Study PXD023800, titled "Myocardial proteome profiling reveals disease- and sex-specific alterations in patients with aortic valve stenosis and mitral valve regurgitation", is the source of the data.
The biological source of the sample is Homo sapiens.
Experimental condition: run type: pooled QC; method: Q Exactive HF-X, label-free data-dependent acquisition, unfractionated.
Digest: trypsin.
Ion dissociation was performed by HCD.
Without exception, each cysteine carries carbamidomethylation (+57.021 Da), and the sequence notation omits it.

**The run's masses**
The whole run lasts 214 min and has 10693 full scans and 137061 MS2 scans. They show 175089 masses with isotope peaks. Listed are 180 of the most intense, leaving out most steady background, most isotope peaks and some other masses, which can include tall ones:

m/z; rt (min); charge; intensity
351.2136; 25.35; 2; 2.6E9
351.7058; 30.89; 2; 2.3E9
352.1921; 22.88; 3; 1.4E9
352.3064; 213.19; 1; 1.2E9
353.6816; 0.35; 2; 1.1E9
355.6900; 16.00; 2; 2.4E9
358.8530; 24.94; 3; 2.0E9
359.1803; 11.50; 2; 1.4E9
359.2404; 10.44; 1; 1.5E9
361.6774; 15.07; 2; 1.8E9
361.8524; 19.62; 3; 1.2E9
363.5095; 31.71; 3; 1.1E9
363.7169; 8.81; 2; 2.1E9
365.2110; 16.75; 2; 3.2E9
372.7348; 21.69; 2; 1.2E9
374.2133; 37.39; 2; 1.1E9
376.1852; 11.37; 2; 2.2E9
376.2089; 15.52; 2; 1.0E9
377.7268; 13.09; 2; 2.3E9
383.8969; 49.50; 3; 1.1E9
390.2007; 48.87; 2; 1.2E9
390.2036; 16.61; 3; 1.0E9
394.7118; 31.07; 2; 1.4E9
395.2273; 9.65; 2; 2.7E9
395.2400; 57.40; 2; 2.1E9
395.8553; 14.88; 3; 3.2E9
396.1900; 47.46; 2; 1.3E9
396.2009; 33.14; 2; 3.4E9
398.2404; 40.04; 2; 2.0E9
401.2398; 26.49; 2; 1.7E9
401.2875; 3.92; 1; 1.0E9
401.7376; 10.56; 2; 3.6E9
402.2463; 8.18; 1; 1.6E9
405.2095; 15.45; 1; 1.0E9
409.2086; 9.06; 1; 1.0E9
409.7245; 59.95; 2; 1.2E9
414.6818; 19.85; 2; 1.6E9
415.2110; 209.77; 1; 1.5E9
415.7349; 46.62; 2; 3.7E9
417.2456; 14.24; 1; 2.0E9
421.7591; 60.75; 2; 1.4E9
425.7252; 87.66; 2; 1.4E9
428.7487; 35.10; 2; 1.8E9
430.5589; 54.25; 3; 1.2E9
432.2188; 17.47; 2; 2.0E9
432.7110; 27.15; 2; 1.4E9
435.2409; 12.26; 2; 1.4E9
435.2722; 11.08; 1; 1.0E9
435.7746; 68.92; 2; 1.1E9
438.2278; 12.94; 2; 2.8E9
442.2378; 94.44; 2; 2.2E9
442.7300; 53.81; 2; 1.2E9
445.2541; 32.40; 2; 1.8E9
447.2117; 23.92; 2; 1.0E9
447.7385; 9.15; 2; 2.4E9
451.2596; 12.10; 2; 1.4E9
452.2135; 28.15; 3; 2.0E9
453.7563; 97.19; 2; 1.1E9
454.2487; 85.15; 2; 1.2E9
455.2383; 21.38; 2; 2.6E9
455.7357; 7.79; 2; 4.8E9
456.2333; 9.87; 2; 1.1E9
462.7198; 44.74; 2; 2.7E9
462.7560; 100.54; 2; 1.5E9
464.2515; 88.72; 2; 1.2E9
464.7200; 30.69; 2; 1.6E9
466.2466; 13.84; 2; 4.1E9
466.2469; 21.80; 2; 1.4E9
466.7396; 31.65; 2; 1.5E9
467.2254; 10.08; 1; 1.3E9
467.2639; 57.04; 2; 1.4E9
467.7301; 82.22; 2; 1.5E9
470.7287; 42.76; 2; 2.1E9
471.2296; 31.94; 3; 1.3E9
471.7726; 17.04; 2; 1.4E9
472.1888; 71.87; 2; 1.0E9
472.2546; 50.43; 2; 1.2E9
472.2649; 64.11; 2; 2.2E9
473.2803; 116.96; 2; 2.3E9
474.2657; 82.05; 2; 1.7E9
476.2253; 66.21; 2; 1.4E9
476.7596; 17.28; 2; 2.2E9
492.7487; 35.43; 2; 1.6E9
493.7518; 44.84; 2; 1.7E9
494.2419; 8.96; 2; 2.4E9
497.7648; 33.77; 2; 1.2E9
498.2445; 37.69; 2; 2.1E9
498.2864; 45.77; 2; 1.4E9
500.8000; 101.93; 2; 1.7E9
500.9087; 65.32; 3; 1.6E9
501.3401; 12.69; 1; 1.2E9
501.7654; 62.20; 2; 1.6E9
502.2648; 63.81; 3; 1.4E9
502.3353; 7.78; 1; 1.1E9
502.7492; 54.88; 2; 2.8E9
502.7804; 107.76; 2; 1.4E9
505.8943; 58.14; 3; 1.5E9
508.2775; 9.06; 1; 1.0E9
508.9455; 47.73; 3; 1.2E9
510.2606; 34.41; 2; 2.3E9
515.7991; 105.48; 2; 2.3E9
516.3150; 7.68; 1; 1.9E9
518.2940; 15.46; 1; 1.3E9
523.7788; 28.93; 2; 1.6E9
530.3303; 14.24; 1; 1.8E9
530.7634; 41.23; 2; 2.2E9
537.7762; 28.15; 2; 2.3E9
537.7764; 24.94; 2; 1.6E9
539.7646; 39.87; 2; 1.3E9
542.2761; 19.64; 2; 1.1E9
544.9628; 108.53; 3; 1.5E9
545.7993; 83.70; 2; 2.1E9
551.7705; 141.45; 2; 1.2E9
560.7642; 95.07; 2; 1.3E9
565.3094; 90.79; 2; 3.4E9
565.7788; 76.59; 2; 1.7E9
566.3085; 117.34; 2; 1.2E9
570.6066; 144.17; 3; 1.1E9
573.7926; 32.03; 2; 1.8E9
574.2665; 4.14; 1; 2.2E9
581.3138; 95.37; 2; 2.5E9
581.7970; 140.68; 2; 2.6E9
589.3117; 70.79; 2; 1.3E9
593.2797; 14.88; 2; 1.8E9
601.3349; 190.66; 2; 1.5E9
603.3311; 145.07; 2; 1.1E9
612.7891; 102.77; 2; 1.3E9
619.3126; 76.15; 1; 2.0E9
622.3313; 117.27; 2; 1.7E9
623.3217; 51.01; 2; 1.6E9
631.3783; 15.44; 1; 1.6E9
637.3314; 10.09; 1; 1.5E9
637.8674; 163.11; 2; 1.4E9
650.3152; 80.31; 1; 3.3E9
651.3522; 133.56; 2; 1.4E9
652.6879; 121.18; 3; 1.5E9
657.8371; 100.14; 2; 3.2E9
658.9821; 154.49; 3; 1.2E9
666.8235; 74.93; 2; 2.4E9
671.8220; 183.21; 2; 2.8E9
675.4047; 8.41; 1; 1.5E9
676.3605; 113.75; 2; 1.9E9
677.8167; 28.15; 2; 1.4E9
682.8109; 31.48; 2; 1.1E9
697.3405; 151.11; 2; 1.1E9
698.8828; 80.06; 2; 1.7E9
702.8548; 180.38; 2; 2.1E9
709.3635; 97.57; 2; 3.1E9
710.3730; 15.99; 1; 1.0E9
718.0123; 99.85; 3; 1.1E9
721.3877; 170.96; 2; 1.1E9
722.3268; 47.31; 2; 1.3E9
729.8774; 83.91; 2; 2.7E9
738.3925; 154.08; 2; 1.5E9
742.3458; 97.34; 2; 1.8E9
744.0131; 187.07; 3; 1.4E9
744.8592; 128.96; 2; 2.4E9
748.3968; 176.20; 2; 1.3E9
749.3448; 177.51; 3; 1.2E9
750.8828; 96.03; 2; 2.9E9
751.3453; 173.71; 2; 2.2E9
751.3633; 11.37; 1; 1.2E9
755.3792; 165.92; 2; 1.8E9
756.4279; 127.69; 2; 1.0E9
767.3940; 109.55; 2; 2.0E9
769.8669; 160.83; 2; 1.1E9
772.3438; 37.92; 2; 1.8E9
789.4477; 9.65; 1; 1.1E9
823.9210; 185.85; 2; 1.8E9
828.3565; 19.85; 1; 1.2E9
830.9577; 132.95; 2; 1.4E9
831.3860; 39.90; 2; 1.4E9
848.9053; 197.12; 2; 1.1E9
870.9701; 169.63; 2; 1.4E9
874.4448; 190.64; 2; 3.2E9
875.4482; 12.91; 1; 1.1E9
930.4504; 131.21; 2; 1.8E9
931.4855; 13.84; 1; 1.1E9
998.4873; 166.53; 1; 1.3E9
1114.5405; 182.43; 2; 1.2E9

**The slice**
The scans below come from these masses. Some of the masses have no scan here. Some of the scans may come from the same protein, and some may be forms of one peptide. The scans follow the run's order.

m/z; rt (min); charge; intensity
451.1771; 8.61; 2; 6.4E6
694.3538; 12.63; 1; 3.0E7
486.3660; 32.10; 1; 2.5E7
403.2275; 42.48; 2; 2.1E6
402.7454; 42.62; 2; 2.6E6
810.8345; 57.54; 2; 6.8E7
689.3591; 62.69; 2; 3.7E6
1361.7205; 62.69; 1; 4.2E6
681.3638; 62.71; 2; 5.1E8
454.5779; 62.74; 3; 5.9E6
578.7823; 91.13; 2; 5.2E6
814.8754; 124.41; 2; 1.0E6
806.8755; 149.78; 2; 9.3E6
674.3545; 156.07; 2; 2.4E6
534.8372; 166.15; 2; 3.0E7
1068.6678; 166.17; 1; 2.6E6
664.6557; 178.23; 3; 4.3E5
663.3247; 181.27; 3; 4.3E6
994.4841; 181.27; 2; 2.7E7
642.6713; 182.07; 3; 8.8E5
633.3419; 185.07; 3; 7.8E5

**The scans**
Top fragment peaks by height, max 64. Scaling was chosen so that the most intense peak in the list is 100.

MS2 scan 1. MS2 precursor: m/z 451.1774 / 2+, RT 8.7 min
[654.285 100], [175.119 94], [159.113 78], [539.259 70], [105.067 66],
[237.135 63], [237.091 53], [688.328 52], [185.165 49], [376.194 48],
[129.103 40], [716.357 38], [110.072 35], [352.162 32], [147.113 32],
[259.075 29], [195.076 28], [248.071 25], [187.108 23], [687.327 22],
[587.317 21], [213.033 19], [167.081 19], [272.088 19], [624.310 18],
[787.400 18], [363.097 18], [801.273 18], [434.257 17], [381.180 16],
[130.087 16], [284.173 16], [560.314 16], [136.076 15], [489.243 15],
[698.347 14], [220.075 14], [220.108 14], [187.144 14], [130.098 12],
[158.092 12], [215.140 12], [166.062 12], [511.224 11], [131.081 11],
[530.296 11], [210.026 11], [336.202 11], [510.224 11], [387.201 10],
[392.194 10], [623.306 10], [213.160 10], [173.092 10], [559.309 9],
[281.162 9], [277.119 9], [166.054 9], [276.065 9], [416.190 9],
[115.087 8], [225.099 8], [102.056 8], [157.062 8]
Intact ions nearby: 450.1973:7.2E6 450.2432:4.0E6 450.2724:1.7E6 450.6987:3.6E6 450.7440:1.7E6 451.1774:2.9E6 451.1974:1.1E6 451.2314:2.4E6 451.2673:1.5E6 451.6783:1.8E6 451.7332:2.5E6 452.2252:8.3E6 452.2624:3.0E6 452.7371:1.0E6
Interpreted peaks: 175.119 [y1 +R], 376.194 [y4 +GSG], 539.259 [y5 +Y], 654.285 [y6 +D], 248.071 [b2 +SC], 363.097 [b3 +D], 158.092 [y1-NH3], 220.075 [a2], 136.076 [imm Y]
Leading candidate: SCDYGSGR
Confidence in the match: 95%
Source protein: Solute carrier family 25 member 3 (SLC25A3, Q00325)

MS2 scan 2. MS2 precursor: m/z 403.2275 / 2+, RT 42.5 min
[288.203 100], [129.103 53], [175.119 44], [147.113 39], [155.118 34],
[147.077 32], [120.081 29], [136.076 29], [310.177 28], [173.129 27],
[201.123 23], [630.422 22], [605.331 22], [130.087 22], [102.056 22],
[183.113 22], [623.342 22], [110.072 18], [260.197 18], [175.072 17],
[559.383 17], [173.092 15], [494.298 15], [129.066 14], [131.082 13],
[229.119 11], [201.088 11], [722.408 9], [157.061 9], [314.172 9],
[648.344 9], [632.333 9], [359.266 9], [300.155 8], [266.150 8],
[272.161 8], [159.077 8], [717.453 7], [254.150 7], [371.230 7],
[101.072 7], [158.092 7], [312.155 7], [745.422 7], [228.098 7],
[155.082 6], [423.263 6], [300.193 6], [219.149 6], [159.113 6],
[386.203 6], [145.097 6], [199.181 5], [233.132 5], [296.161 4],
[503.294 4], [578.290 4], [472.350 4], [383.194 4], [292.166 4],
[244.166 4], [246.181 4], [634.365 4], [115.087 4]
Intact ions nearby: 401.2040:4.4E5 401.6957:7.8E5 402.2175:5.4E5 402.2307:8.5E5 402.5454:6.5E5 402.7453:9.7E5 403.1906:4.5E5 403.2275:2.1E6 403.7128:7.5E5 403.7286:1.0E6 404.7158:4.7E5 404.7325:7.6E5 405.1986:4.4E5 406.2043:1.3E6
Interpreted peaks: 147.113 [y1 +K], 310.177 [y2 +Y], 423.263 [y3 +L], 494.298 [y4 +A], 623.342 [y5 +E], 722.408 [y6 +V], 183.113 [b2 +T(-18.01)V], 312.155 [b3 +E], 383.194 [b4 +A], 129.103 [y1-H2O], 130.087 [y1-NH3], 292.166 [y2-H2O], 605.331 [y5-H2O], 155.118 [a2], 296.161 [internal EAL-H2O], 300.155 [internal VEA], 314.172 [internal EAL], 102.056 [imm E], 136.076 [imm Y]
Leading candidate: T(-18.01)VEALYK
Confidence in the match: 85%
Source protein: Solute carrier family 25 member 3 (SLC25A3, Q00325)

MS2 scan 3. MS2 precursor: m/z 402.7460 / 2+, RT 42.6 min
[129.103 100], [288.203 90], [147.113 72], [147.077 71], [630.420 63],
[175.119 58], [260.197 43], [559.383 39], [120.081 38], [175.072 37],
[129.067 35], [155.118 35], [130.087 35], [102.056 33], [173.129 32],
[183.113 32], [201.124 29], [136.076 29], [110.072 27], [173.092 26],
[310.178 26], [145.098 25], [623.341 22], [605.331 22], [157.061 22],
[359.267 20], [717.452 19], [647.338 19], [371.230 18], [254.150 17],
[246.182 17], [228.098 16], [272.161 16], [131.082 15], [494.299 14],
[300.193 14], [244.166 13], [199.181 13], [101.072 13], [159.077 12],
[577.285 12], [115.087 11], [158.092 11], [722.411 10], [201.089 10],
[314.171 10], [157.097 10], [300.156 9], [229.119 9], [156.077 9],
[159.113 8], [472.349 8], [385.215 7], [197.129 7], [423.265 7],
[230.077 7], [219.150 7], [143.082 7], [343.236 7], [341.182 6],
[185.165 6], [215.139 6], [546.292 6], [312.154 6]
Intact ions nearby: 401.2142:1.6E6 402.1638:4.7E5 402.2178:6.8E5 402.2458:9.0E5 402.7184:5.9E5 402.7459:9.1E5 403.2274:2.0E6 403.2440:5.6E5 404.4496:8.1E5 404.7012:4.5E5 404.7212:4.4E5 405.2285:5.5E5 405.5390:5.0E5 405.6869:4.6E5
Interpreted peaks: 147.113 [y1 +K], 260.197 [y2 +L], 359.267 [y3 +V], 472.349 [y4 +L], 559.383 [y5 +S], 630.420 [y6 +A], 717.452 [y7 +S], 175.072 [b2 +SS], 129.103 [y1-H2O], 130.087 [y1-NH3], 157.061 [b2-H2O], 228.098 [b3-H2O], 147.077 [a2], 254.150 [internal ASL-H2O], 272.161 [internal ASL], 300.193 [internal SLV], 371.230 [internal ASLV]
Leading candidate: SSASLVLK
Confidence in the match: 99%
Source protein: Solute carrier family 25 member 3 (SLC25A3, Q00325)

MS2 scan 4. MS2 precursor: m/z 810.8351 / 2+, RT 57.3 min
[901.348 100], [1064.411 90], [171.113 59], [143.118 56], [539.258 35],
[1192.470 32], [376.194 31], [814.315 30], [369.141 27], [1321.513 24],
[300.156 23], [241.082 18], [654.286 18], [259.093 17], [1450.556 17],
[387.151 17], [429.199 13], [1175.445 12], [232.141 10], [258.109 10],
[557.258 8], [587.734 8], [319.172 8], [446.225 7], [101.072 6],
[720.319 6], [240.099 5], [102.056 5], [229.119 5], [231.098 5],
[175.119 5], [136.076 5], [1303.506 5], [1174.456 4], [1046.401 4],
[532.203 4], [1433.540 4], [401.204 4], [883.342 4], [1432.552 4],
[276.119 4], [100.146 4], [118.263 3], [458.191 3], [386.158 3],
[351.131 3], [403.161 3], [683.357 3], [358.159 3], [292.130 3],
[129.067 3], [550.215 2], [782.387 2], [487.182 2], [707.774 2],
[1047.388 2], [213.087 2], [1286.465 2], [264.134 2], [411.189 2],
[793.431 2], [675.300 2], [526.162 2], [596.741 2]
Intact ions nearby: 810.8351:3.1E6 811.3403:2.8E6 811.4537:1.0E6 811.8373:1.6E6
Against scan 1, the neutral mass is about 719.32 Da heavier. The peaks in common include scan 1's y1, y4, y5 and y6.
Interpreted peaks: 175.119 [y1 +R], 232.141 [y2 +G], 319.172 [y3 +S], 376.194 [y4 +G], 539.258 [y5 +Y], 654.286 [y6 +D], 814.315 [y7 +C], 901.348 [y8 +S], 1064.411 [y9 +Y], 1192.470 [y10 +Q], 596.741 [y10(2+)], 1321.513 [y11 +E], 1450.556 [y12 +E], 171.113 [b2 +AV], 300.156 [b3 +E], 429.199 [b4 +E], 557.258 [b5 +Q], 720.319 [b6 +Y], 883.342 [y8-H2O], 1046.401 [y9-H2O], 1047.388 [y9-NH3], 1174.456 [y10-H2O], 1175.445 [y10-NH3], 587.734 [y10-H2O(2+)], 1303.506 [y11-H2O], 1432.552 [y12-H2O], 1433.540 [y12-NH3], 411.189 [b4-H2O], 143.118 [a2], 401.204 [a4], 229.119 [internal VE], 231.098 [internal EE-CO], 240.099 [internal EQ-H2O], 241.082 [internal EE-H2O], 258.109 [internal EQ], 259.093 [internal EE], 264.134 [internal QY-CO], 292.130 [internal QY], 358.159 [internal VEE], 369.141 [internal EEQ-H2O], 387.151 [internal EEQ], 526.162 [internal YSCD], 550.215 [internal EEQY], 101.072 [imm Q], 102.056 [imm E], 136.076 [imm Y]
Leading candidate: AVEEQYSCDYGSGR
Confidence in the match: 99%
Source protein: Solute carrier family 25 member 3 (SLC25A3, Q00325)

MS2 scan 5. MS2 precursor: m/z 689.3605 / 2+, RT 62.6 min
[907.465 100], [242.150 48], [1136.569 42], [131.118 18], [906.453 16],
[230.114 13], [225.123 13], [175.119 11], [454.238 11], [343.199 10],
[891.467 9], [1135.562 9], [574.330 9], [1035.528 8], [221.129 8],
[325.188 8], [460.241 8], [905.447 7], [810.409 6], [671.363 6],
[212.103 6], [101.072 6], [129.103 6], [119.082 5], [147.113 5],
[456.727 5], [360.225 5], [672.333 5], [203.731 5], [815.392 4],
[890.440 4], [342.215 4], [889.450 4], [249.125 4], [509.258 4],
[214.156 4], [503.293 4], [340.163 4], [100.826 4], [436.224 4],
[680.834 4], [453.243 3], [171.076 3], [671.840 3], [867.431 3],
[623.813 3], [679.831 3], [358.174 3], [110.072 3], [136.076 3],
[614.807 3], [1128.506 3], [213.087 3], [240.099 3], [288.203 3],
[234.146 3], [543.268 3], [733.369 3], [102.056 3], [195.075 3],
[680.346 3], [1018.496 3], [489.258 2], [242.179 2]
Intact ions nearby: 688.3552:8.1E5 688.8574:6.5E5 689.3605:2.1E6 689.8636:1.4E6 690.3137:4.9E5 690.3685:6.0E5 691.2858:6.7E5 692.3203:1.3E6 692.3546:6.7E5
Interpreted peaks: 175.119 [y1 +R], 288.203 [y2 +L], 503.293 [y4 +NT], 574.330 [y5 +A], 907.465 [y8 +P(+15.99)GY], 454.238 [y8(2+)], 1035.528 [y9 +Q], 1136.569 [y10 +T], 242.150 [b2 +IQ], 343.199 [b3 +T], 889.450 [y8-H2O], 890.440 [y8-NH3], 1018.496 [y9-NH3], 509.258 [y9-H2O(2+)], 623.813 [y11-H2O(2+)], 225.123 [b2-NH3], 325.188 [b3-H2O], 453.243 [b4-H2O], 214.156 [a2], 680.346 [parent-H2O(2+)], 171.076 [internal P(+15.99)G], 212.103 [internal QT-H2O], 230.114 [internal QT], 340.163 [internal QTQ-H2O], 358.174 [internal QTQ], 101.072 [imm Q], 136.076 [imm Y]
Leading candidate: IQTQP(+15.99)GYANTLR
Confidence in the match: 30%
Source protein: Solute carrier family 25 member 3 (SLC25A3, Q00325), if the peptide is right

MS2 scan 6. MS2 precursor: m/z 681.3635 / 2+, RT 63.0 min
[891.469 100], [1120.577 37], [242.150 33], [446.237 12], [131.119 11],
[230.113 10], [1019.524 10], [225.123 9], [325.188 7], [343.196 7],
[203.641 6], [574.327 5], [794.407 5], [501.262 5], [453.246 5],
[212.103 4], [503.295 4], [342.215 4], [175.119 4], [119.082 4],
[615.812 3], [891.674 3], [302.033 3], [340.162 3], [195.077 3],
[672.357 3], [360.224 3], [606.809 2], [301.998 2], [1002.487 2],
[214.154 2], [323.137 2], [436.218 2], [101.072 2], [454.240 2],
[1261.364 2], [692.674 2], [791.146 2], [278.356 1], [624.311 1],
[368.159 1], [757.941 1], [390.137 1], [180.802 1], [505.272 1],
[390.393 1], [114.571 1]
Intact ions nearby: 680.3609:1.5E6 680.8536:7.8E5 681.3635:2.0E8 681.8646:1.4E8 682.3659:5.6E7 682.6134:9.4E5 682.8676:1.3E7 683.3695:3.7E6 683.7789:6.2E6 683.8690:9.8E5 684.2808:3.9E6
Interpreted peaks: 175.119 [y1 +R], 503.295 [y4 +NTL], 574.327 [y5 +A], 794.407 [y7 +GY], 891.469 [y8 +P], 446.237 [y8(2+)], 1019.524 [y9 +Q], 1120.577 [y10 +T], 242.150 [b2 +IQ], 343.196 [b3 +T], 1002.487 [y9-NH3], 501.262 [y9-H2O(2+)], 615.812 [y11-H2O(2+)], 225.123 [b2-NH3], 325.188 [b3-H2O], 453.246 [b4-H2O], 214.154 [a2], 672.357 [parent-H2O(2+)], 212.103 [internal QT-H2O], 230.113 [internal QT], 101.072 [imm Q]
Leading candidate: IQTQPGYANTLR
Confidence in the match: 99%
Source protein: Solute carrier family 25 member 3 (SLC25A3, Q00325)

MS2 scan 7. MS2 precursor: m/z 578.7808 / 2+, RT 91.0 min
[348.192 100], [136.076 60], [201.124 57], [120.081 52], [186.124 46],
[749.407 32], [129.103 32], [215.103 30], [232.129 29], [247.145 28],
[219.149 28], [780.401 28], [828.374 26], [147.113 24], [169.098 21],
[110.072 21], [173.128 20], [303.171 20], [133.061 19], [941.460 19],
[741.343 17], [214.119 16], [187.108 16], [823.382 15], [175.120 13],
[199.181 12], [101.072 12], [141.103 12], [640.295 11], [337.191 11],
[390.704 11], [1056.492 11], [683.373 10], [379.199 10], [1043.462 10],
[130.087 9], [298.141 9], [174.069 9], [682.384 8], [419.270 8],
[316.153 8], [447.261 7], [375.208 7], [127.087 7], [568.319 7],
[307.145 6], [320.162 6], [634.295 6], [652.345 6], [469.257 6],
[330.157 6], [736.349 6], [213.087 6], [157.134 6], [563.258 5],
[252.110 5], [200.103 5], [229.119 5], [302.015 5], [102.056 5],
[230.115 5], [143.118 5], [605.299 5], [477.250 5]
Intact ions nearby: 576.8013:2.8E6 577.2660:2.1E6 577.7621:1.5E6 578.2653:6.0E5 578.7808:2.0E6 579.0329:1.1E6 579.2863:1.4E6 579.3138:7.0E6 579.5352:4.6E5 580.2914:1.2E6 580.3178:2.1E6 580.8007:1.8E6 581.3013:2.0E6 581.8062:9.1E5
Interpreted peaks: 147.113 [y1 +K], 307.145 [y2 +C], 477.250 [y4 +GL], 736.349 [y6 +MQ], 823.382 [y7 +S], 1043.462 [y9 +GY], 129.103 [y1-H2O], 130.087 [y1-NH3], 143.118 [a2], 101.072 [imm Q], 136.076 [imm Y]
Leading candidate: LGYSMQGLCK
Confidence in the match: 90%
Source protein: Solute carrier family 25 member 3 (SLC25A3, Q00325)

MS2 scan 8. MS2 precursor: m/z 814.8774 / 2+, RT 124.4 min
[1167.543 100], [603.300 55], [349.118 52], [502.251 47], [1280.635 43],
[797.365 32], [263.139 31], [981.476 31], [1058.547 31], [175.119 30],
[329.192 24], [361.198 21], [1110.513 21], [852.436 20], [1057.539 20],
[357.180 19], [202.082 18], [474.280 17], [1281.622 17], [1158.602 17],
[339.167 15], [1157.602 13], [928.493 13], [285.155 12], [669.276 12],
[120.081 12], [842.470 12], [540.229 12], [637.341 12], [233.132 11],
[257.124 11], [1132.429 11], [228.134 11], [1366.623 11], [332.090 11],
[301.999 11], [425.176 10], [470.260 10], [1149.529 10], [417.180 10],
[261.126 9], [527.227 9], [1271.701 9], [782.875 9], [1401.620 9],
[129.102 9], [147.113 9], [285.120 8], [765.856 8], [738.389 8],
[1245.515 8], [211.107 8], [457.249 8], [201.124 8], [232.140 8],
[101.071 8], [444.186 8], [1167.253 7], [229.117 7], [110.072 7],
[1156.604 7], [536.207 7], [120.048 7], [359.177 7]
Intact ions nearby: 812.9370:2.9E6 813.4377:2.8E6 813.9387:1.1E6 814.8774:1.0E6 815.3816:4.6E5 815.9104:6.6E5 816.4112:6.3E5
Interpreted peaks: 175.119 [y1 +R], 361.198 [y2 +W], 474.280 [y3 +L], 637.341 [y4 +Y], 738.389 [y5 +T], 852.436 [y6 +N], 981.476 [y7 +E], 1110.513 [y8 +E], 1167.543 [y9 +G], 1280.635 [y10 +L], 202.082 [b2 +SN], 349.118 [b3 +M(+15.99)], 457.249 [y3-NH3], 1149.529 [y9-H2O], 285.120 [b3-CH4SO], 332.090 [b3-NH3], 444.186 [b4-H2O], 782.875 [parent-CH4SO(2+)]
Leading candidate: SNM(+15.99)LGEENTYLWR
Confidence in the match: 99%
Source protein: Solute carrier family 25 member 3 (SLC25A3, Q00325)

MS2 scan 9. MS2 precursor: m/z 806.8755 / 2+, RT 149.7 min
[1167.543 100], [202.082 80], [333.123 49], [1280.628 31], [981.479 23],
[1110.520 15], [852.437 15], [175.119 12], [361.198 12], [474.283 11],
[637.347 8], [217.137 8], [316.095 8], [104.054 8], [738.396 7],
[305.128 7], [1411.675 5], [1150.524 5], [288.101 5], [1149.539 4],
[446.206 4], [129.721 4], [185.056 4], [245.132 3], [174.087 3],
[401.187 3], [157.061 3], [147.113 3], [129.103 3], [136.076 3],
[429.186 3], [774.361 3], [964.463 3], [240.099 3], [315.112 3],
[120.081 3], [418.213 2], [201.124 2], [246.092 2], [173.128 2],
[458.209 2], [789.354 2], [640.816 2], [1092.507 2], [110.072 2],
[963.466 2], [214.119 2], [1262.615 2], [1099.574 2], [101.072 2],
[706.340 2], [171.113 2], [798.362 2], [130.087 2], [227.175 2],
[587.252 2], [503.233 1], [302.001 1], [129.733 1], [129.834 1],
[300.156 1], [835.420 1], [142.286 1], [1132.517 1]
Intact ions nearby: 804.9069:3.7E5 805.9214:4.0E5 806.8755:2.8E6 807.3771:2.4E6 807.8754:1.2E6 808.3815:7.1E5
Relative to scan 8, this peptide measures about 16.00 Da lighter. Shared peaks include scan 8's y3, y4, y5, y6, y7, y8, y9 and y10. Moved by the same mass: scan 8's b3 to 333.123.
Interpreted peaks: 175.119 [y1 +R], 361.198 [y2 +W], 474.283 [y3 +L], 637.347 [y4 +Y], 738.396 [y5 +T], 852.437 [y6 +N], 981.479 [y7 +E], 1110.520 [y8 +E], 1167.543 [y9 +G], 1280.628 [y10 +L], 640.816 [y10(2+)], 1411.675 [y11 +M], 706.340 [y11(2+)], 202.082 [b2 +SN], 333.123 [b3 +M], 446.206 [b4 +L], 503.233 [b5 +G], 418.213 [y6-NH3(2+)], 963.466 [y7-H2O], 1092.507 [y8-H2O], 1149.539 [y9-H2O], 1150.524 [y9-NH3], 1262.615 [y10-H2O], 185.056 [b2-NH3], 315.112 [b3-H2O], 316.095 [b3-NH3], 174.087 [a2], 305.128 [a3], 798.362 [parent-NH3(2+)], 171.113 [internal LG], 217.137 [internal ML-CO], 245.132 [internal ML], 246.092 [internal NM], 300.156 [internal LGE], 104.054 [imm M], 136.076 [imm Y]
Leading candidate: SNMLGEENTYLWR
Confidence in the match: 99%
Source protein: Solute carrier family 25 member 3 (SLC25A3, Q00325)

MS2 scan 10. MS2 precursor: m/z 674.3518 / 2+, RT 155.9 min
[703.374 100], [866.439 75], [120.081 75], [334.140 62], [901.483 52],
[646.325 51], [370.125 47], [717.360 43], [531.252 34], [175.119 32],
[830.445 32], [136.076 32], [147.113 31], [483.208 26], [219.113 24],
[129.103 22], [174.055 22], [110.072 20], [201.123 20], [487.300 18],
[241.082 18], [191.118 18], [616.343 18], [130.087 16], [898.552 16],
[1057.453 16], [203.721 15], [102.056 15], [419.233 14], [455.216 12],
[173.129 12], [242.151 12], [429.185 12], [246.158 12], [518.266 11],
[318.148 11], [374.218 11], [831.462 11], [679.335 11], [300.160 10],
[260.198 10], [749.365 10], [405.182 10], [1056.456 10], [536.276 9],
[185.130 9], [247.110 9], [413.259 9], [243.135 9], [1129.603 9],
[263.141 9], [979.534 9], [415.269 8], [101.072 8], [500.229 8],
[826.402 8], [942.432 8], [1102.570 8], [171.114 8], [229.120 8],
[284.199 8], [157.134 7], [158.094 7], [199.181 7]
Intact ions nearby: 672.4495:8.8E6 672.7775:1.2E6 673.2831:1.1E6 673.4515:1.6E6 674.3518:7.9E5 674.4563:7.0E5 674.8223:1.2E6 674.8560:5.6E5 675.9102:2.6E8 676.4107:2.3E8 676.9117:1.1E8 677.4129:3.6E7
Interpreted peaks: 147.113 [y1 +K], 646.325 [y6], 717.360 [y7 +A], 830.445 [y8 +L], 901.483 [y9 +A], 1129.603 [y11 +DI], 219.113 [b2 +FA], 334.140 [b3 +D], 518.266 [b5 +IA], 129.103 [y1-H2O], 130.087 [y1-NH3], 201.123 [y2-NH3], 191.118 [a2], 102.056 [imm E], 120.081 [imm F]
Leading candidate: FADIALAPMEAAK
Confidence in the match: 99%
Source protein: Solute carrier family 25 member 3 (SLC25A3, Q00325)

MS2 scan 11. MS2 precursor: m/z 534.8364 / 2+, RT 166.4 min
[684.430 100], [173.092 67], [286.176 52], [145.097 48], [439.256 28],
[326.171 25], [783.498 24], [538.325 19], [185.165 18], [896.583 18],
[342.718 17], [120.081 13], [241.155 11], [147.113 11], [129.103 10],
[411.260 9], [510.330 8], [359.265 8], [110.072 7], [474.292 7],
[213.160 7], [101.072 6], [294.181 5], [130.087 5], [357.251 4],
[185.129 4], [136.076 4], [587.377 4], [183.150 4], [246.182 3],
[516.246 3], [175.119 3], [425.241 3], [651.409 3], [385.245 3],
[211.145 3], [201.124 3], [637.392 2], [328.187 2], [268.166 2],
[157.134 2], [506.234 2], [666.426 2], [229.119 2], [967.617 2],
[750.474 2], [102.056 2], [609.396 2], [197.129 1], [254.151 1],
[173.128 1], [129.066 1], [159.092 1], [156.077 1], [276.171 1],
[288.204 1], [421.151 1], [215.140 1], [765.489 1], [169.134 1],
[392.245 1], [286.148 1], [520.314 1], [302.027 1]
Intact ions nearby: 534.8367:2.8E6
Interpreted peaks: 147.113 [y1 +K], 246.182 [y2 +V], 359.265 [y3 +L], 474.292 [y4 +D], 587.377 [y5 +L], 684.430 [y6 +P], 342.718 [y6(2+)], 783.498 [y7 +V], 896.583 [y8 +L], 967.617 [y9 +A], 173.092 [b2 +TA], 286.176 [b3 +L], 385.245 [b4 +V], 129.103 [y1-H2O], 130.087 [y1-NH3], 666.426 [y6-H2O], 765.489 [y7-H2O], 268.166 [b3-H2O], 145.097 [a2], 357.251 [a4], 157.134 [internal AL-CO], 169.134 [internal VP-CO], 183.150 [internal PL-CO], 185.129 [internal AL], 185.165 [internal LV-CO], 197.129 [internal VP], 201.124 [internal LD-CO], 211.145 [internal PL], 213.160 [internal LV], 229.119 [internal LD], 326.171 [internal PLD], 328.187 [internal DLV], 425.241 [internal VPLD], 439.256 [internal PLDL], 538.325 [internal PLDLV]
Leading candidate: TALVPLDLVK
Confidence in the match: 99%
Source protein: Solute carrier family 25 member 3 (SLC25A3, Q00325)

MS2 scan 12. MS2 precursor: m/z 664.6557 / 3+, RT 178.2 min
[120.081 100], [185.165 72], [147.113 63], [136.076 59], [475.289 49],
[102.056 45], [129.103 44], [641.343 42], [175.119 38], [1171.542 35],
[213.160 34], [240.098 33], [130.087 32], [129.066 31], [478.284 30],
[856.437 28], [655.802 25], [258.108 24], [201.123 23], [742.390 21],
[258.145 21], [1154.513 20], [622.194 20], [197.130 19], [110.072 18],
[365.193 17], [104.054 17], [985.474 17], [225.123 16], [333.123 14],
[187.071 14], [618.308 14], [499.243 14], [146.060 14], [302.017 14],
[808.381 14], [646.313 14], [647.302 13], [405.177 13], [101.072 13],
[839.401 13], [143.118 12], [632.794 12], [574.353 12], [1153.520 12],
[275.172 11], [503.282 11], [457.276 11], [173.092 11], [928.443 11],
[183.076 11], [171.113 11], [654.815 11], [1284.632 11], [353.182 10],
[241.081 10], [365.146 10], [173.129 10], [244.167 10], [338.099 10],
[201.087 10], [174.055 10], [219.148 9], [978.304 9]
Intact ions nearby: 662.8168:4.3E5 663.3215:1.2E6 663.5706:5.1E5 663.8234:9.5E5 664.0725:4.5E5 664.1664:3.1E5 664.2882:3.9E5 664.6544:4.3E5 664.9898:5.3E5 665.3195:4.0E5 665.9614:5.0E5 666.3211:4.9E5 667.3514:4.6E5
Interpreted peaks: 175.119 [y1 +R], 365.193 [y2 +W(+3.99)], 478.284 [y3 +L], 641.343 [y4 +Y], 742.390 [y5 +T], 856.437 [y6 +N], 985.474 [y7 +E], 1171.542 [y9 +GE], 1284.632 [y10 +L], 213.160 [b2 +VL], 839.401 [y6-NH3], 1153.520 [y9-H2O], 1154.513 [y9-NH3], 185.165 [a2], 333.123 [internal SNM], 365.146 [internal YSN], 102.056 [imm E], 104.054 [imm M], 136.076 [imm Y]
Leading candidate: VLYSNMLGEENTYLW(+3.99)R
Confidence in the match: 90%
Source protein: Solute carrier family 25 member 3 (SLC25A3, Q00325)

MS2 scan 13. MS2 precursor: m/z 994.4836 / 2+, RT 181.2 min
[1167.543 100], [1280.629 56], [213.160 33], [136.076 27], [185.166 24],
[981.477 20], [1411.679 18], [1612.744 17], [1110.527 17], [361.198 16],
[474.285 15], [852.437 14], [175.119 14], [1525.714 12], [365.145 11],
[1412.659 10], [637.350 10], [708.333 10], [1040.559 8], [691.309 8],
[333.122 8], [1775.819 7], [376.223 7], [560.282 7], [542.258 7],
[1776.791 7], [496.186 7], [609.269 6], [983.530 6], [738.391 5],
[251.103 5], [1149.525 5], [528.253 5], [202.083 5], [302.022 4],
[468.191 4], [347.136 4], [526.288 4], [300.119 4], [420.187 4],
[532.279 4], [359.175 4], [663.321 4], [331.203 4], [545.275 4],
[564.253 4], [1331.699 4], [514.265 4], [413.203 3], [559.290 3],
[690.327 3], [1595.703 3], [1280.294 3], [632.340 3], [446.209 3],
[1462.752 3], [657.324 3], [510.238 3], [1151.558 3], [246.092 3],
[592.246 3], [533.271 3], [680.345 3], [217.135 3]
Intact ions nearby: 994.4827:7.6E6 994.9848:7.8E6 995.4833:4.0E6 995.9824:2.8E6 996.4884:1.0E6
Relative to scan 12, this peptide measures about 3.99 Da lighter. Recurring here: scan 12's b2 and y1. Shifted by that mass: that scan's y2 to 361.198, y3 to 474.285, y4 to 637.350, y5 to 738.391, y6 to 852.437.
Interpreted peaks: 175.119 [y1 +R], 361.198 [y2 +W], 474.285 [y3 +L], 637.350 [y4 +Y], 738.391 [y5 +T], 852.437 [y6 +N], 981.477 [y7 +E], 1110.527 [y8 +E], 1167.543 [y9 +G], 1280.629 [y10 +L], 1411.679 [y11 +M], 1525.714 [y12 +N], 1612.744 [y13 +S], 1775.819 [y14 +Y], 213.160 [b2 +VL], 376.223 [b3 +Y], 708.333 [b6 +SNM], 1149.525 [y9-H2O], 1595.703 [y13-NH3], 559.290 [b5-H2O], 690.327 [b6-H2O], 691.309 [b6-NH3], 185.166 [a2], 680.345 [a6], 202.083 [internal SN], 246.092 [internal NM], 251.103 [internal YS], 333.122 [internal SNM], 347.136 [internal YSN-H2O], 359.175 [internal NML], 365.145 [internal YSN], 446.209 [internal SNML], 496.186 [internal YSNM], 136.076 [imm Y]
Leading candidate: VLYSNMLGEENTYLWR
Confidence in the match: 99%
Source protein: Solute carrier family 25 member 3 (SLC25A3, Q00325)

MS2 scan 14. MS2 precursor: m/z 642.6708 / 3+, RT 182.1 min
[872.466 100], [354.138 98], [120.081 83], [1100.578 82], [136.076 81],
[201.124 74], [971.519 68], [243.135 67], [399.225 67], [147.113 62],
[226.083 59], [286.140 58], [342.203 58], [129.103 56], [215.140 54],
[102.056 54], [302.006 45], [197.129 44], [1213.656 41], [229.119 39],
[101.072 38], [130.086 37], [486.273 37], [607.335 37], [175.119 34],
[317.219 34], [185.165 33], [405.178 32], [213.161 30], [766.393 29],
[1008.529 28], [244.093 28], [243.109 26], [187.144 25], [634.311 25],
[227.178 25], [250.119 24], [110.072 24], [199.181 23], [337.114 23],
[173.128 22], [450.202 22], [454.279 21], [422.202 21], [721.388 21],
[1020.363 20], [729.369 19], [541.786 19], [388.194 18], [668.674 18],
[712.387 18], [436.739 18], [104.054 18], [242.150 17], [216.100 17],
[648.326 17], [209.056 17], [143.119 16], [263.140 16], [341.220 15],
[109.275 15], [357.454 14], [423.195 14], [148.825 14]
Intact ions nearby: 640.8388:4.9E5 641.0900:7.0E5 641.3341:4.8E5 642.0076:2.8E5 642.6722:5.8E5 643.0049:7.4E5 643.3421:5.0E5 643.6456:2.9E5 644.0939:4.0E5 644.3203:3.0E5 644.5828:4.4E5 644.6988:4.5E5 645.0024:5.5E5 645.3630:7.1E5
Interpreted peaks: 147.113 [y1 +K], 317.219 [y3 +GL], 454.279 [y4 +H], 872.466 [y7 +SW(+31.99)L], 436.739 [y7(2+)], 486.273 [y8(2+) +V], 1100.578 [y9 +E], 1213.656 [y10 +L], 607.335 [y10(2+)], 721.388 [y12(2+) +EV], 244.093 [b2 +EN], 129.103 [y1-H2O], 130.086 [y1-NH3], 541.786 [y9-H2O(2+)], 712.387 [y12-H2O(2+)], 226.083 [b2-H2O], 354.138 [b3-H2O], 102.056 [a1], 216.100 [a2], 342.203 [internal LEV], 405.178 [internal VSW(+31.99)], 101.072 [imm Q], 110.072 [imm H]
Leading candidate: ENQLEVLEVSW(+31.99)LHGLK
Confidence in the match: 85%
Source protein: Leucine-rich alpha-2-glycoprotein (LRG1, P02750)

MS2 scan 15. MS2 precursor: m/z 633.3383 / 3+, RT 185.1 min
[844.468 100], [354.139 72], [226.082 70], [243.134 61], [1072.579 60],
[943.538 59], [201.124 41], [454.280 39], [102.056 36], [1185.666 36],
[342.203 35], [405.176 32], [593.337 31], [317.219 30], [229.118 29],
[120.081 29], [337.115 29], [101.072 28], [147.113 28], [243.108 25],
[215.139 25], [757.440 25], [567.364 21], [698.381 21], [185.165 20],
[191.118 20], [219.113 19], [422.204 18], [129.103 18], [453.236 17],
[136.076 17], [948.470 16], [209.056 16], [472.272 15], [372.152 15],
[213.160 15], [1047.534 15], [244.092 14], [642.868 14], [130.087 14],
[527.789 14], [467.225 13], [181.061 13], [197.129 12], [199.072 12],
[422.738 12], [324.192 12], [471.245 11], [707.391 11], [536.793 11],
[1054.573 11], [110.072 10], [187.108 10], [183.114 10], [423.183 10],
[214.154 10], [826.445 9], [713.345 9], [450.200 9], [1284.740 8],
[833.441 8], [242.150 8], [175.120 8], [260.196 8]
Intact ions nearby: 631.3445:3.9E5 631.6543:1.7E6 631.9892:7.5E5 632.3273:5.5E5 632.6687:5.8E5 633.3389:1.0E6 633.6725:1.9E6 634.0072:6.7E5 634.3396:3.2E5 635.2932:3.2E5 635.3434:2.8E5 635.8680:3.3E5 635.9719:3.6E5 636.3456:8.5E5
Against scan 14, the neutral mass is about 28.00 Da lighter. Recurring here: that scan's b2, y1, y3 and y4. Shifted by that mass, divided by the ion's charge: that scan's y7 to 844.468, y7(2+) to 422.738, y8(2+) to 472.272, y9 to 1072.579, y10 to 1185.666.
Interpreted peaks: 147.113 [y1 +K], 260.196 [y2 +L], 317.219 [y3 +G], 454.280 [y4 +H], 567.364 [y5 +L], 757.440 [y6 +W(+3.99)], 844.468 [y7 +S], 422.738 [y7(2+)], 943.538 [y8 +V], 472.272 [y8(2+)], 1072.579 [y9 +E], 536.793 [y9(2+)], 1185.666 [y10 +L], 593.337 [y10(2+)], 1284.740 [y11 +V], 642.868 [y11(2+)], 707.391 [y12(2+) +E], 244.092 [b2 +EN], 372.152 [b3 +Q], 713.345 [b6 +LEV], 129.103 [y1-H2O], 130.087 [y1-NH3], 1054.573 [y9-H2O], 527.789 [y9-H2O(2+)], 698.381 [y12-H2O(2+)], 226.082 [b2-H2O], 354.139 [b3-H2O], 467.225 [b4-H2O], 102.056 [a1], 185.165 [internal VL-CO], 187.108 [internal VS], 201.124 [internal EV-CO], 213.160 [internal VL], 214.154 [internal QL-CO], 215.139 [internal LE-CO], 229.118 [internal EV], 242.150 [internal QL], 243.108 [internal NQ], 243.134 [internal LE], 324.192 [internal LEV-H2O], 342.203 [internal LEV], 471.245 [internal EVLE], 101.072 [imm Q], 110.072 [imm H]
Leading candidate: ENQLEVLEVSW(+3.99)LHGLK
Confidence in the match: 90%
Source protein: Leucine-rich alpha-2-glycoprotein (LRG1, P02750)

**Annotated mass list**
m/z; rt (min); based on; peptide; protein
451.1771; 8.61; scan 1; SCDYGSGR; SLC25A3
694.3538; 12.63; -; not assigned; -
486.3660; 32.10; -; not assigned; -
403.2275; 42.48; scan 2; T(-18.01)VEALYK; SLC25A3
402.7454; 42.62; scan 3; SSASLVLK; SLC25A3
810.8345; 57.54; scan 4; AVEEQYSCDYGSGR; SLC25A3
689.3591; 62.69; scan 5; IQTQP(+15.99)GYANTLR (only a guess); SLC25A3, if the peptide is right
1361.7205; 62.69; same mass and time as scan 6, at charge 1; IQTQPGYANTLR; SLC25A3
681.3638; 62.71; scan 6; IQTQPGYANTLR; SLC25A3
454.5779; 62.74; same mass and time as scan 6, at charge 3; IQTQPGYANTLR; SLC25A3
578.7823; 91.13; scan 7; LGYSMQGLCK; SLC25A3
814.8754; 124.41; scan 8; SNM(+15.99)LGEENTYLWR; SLC25A3
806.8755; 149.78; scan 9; SNMLGEENTYLWR; SLC25A3
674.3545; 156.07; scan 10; FADIALAPMEAAK; SLC25A3
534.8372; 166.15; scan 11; TALVPLDLVK; SLC25A3
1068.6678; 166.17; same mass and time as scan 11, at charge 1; TALVPLDLVK; SLC25A3
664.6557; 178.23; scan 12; VLYSNMLGEENTYLW(+3.99)R; SLC25A3
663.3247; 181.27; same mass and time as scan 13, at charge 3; VLYSNMLGEENTYLWR; SLC25A3
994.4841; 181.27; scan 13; VLYSNMLGEENTYLWR; SLC25A3
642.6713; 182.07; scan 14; ENQLEVLEVSW(+31.99)LHGLK; LRG1
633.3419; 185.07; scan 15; ENQLEVLEVSW(+3.99)LHGLK; LRG1

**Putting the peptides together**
- Scans 1, 2, 3, 4, 6, 7, 8, 9, 10, 11, 12 and 13: 10 peptides of Solute carrier family 25 member 3 (SLC25A3, Q00325). These scans cover residues 50-63, 81-90, 128-137, 146-161, 175-187, 190-201, 241-247 and 297-304 of its 362 residues. Scan 5 may belong here too.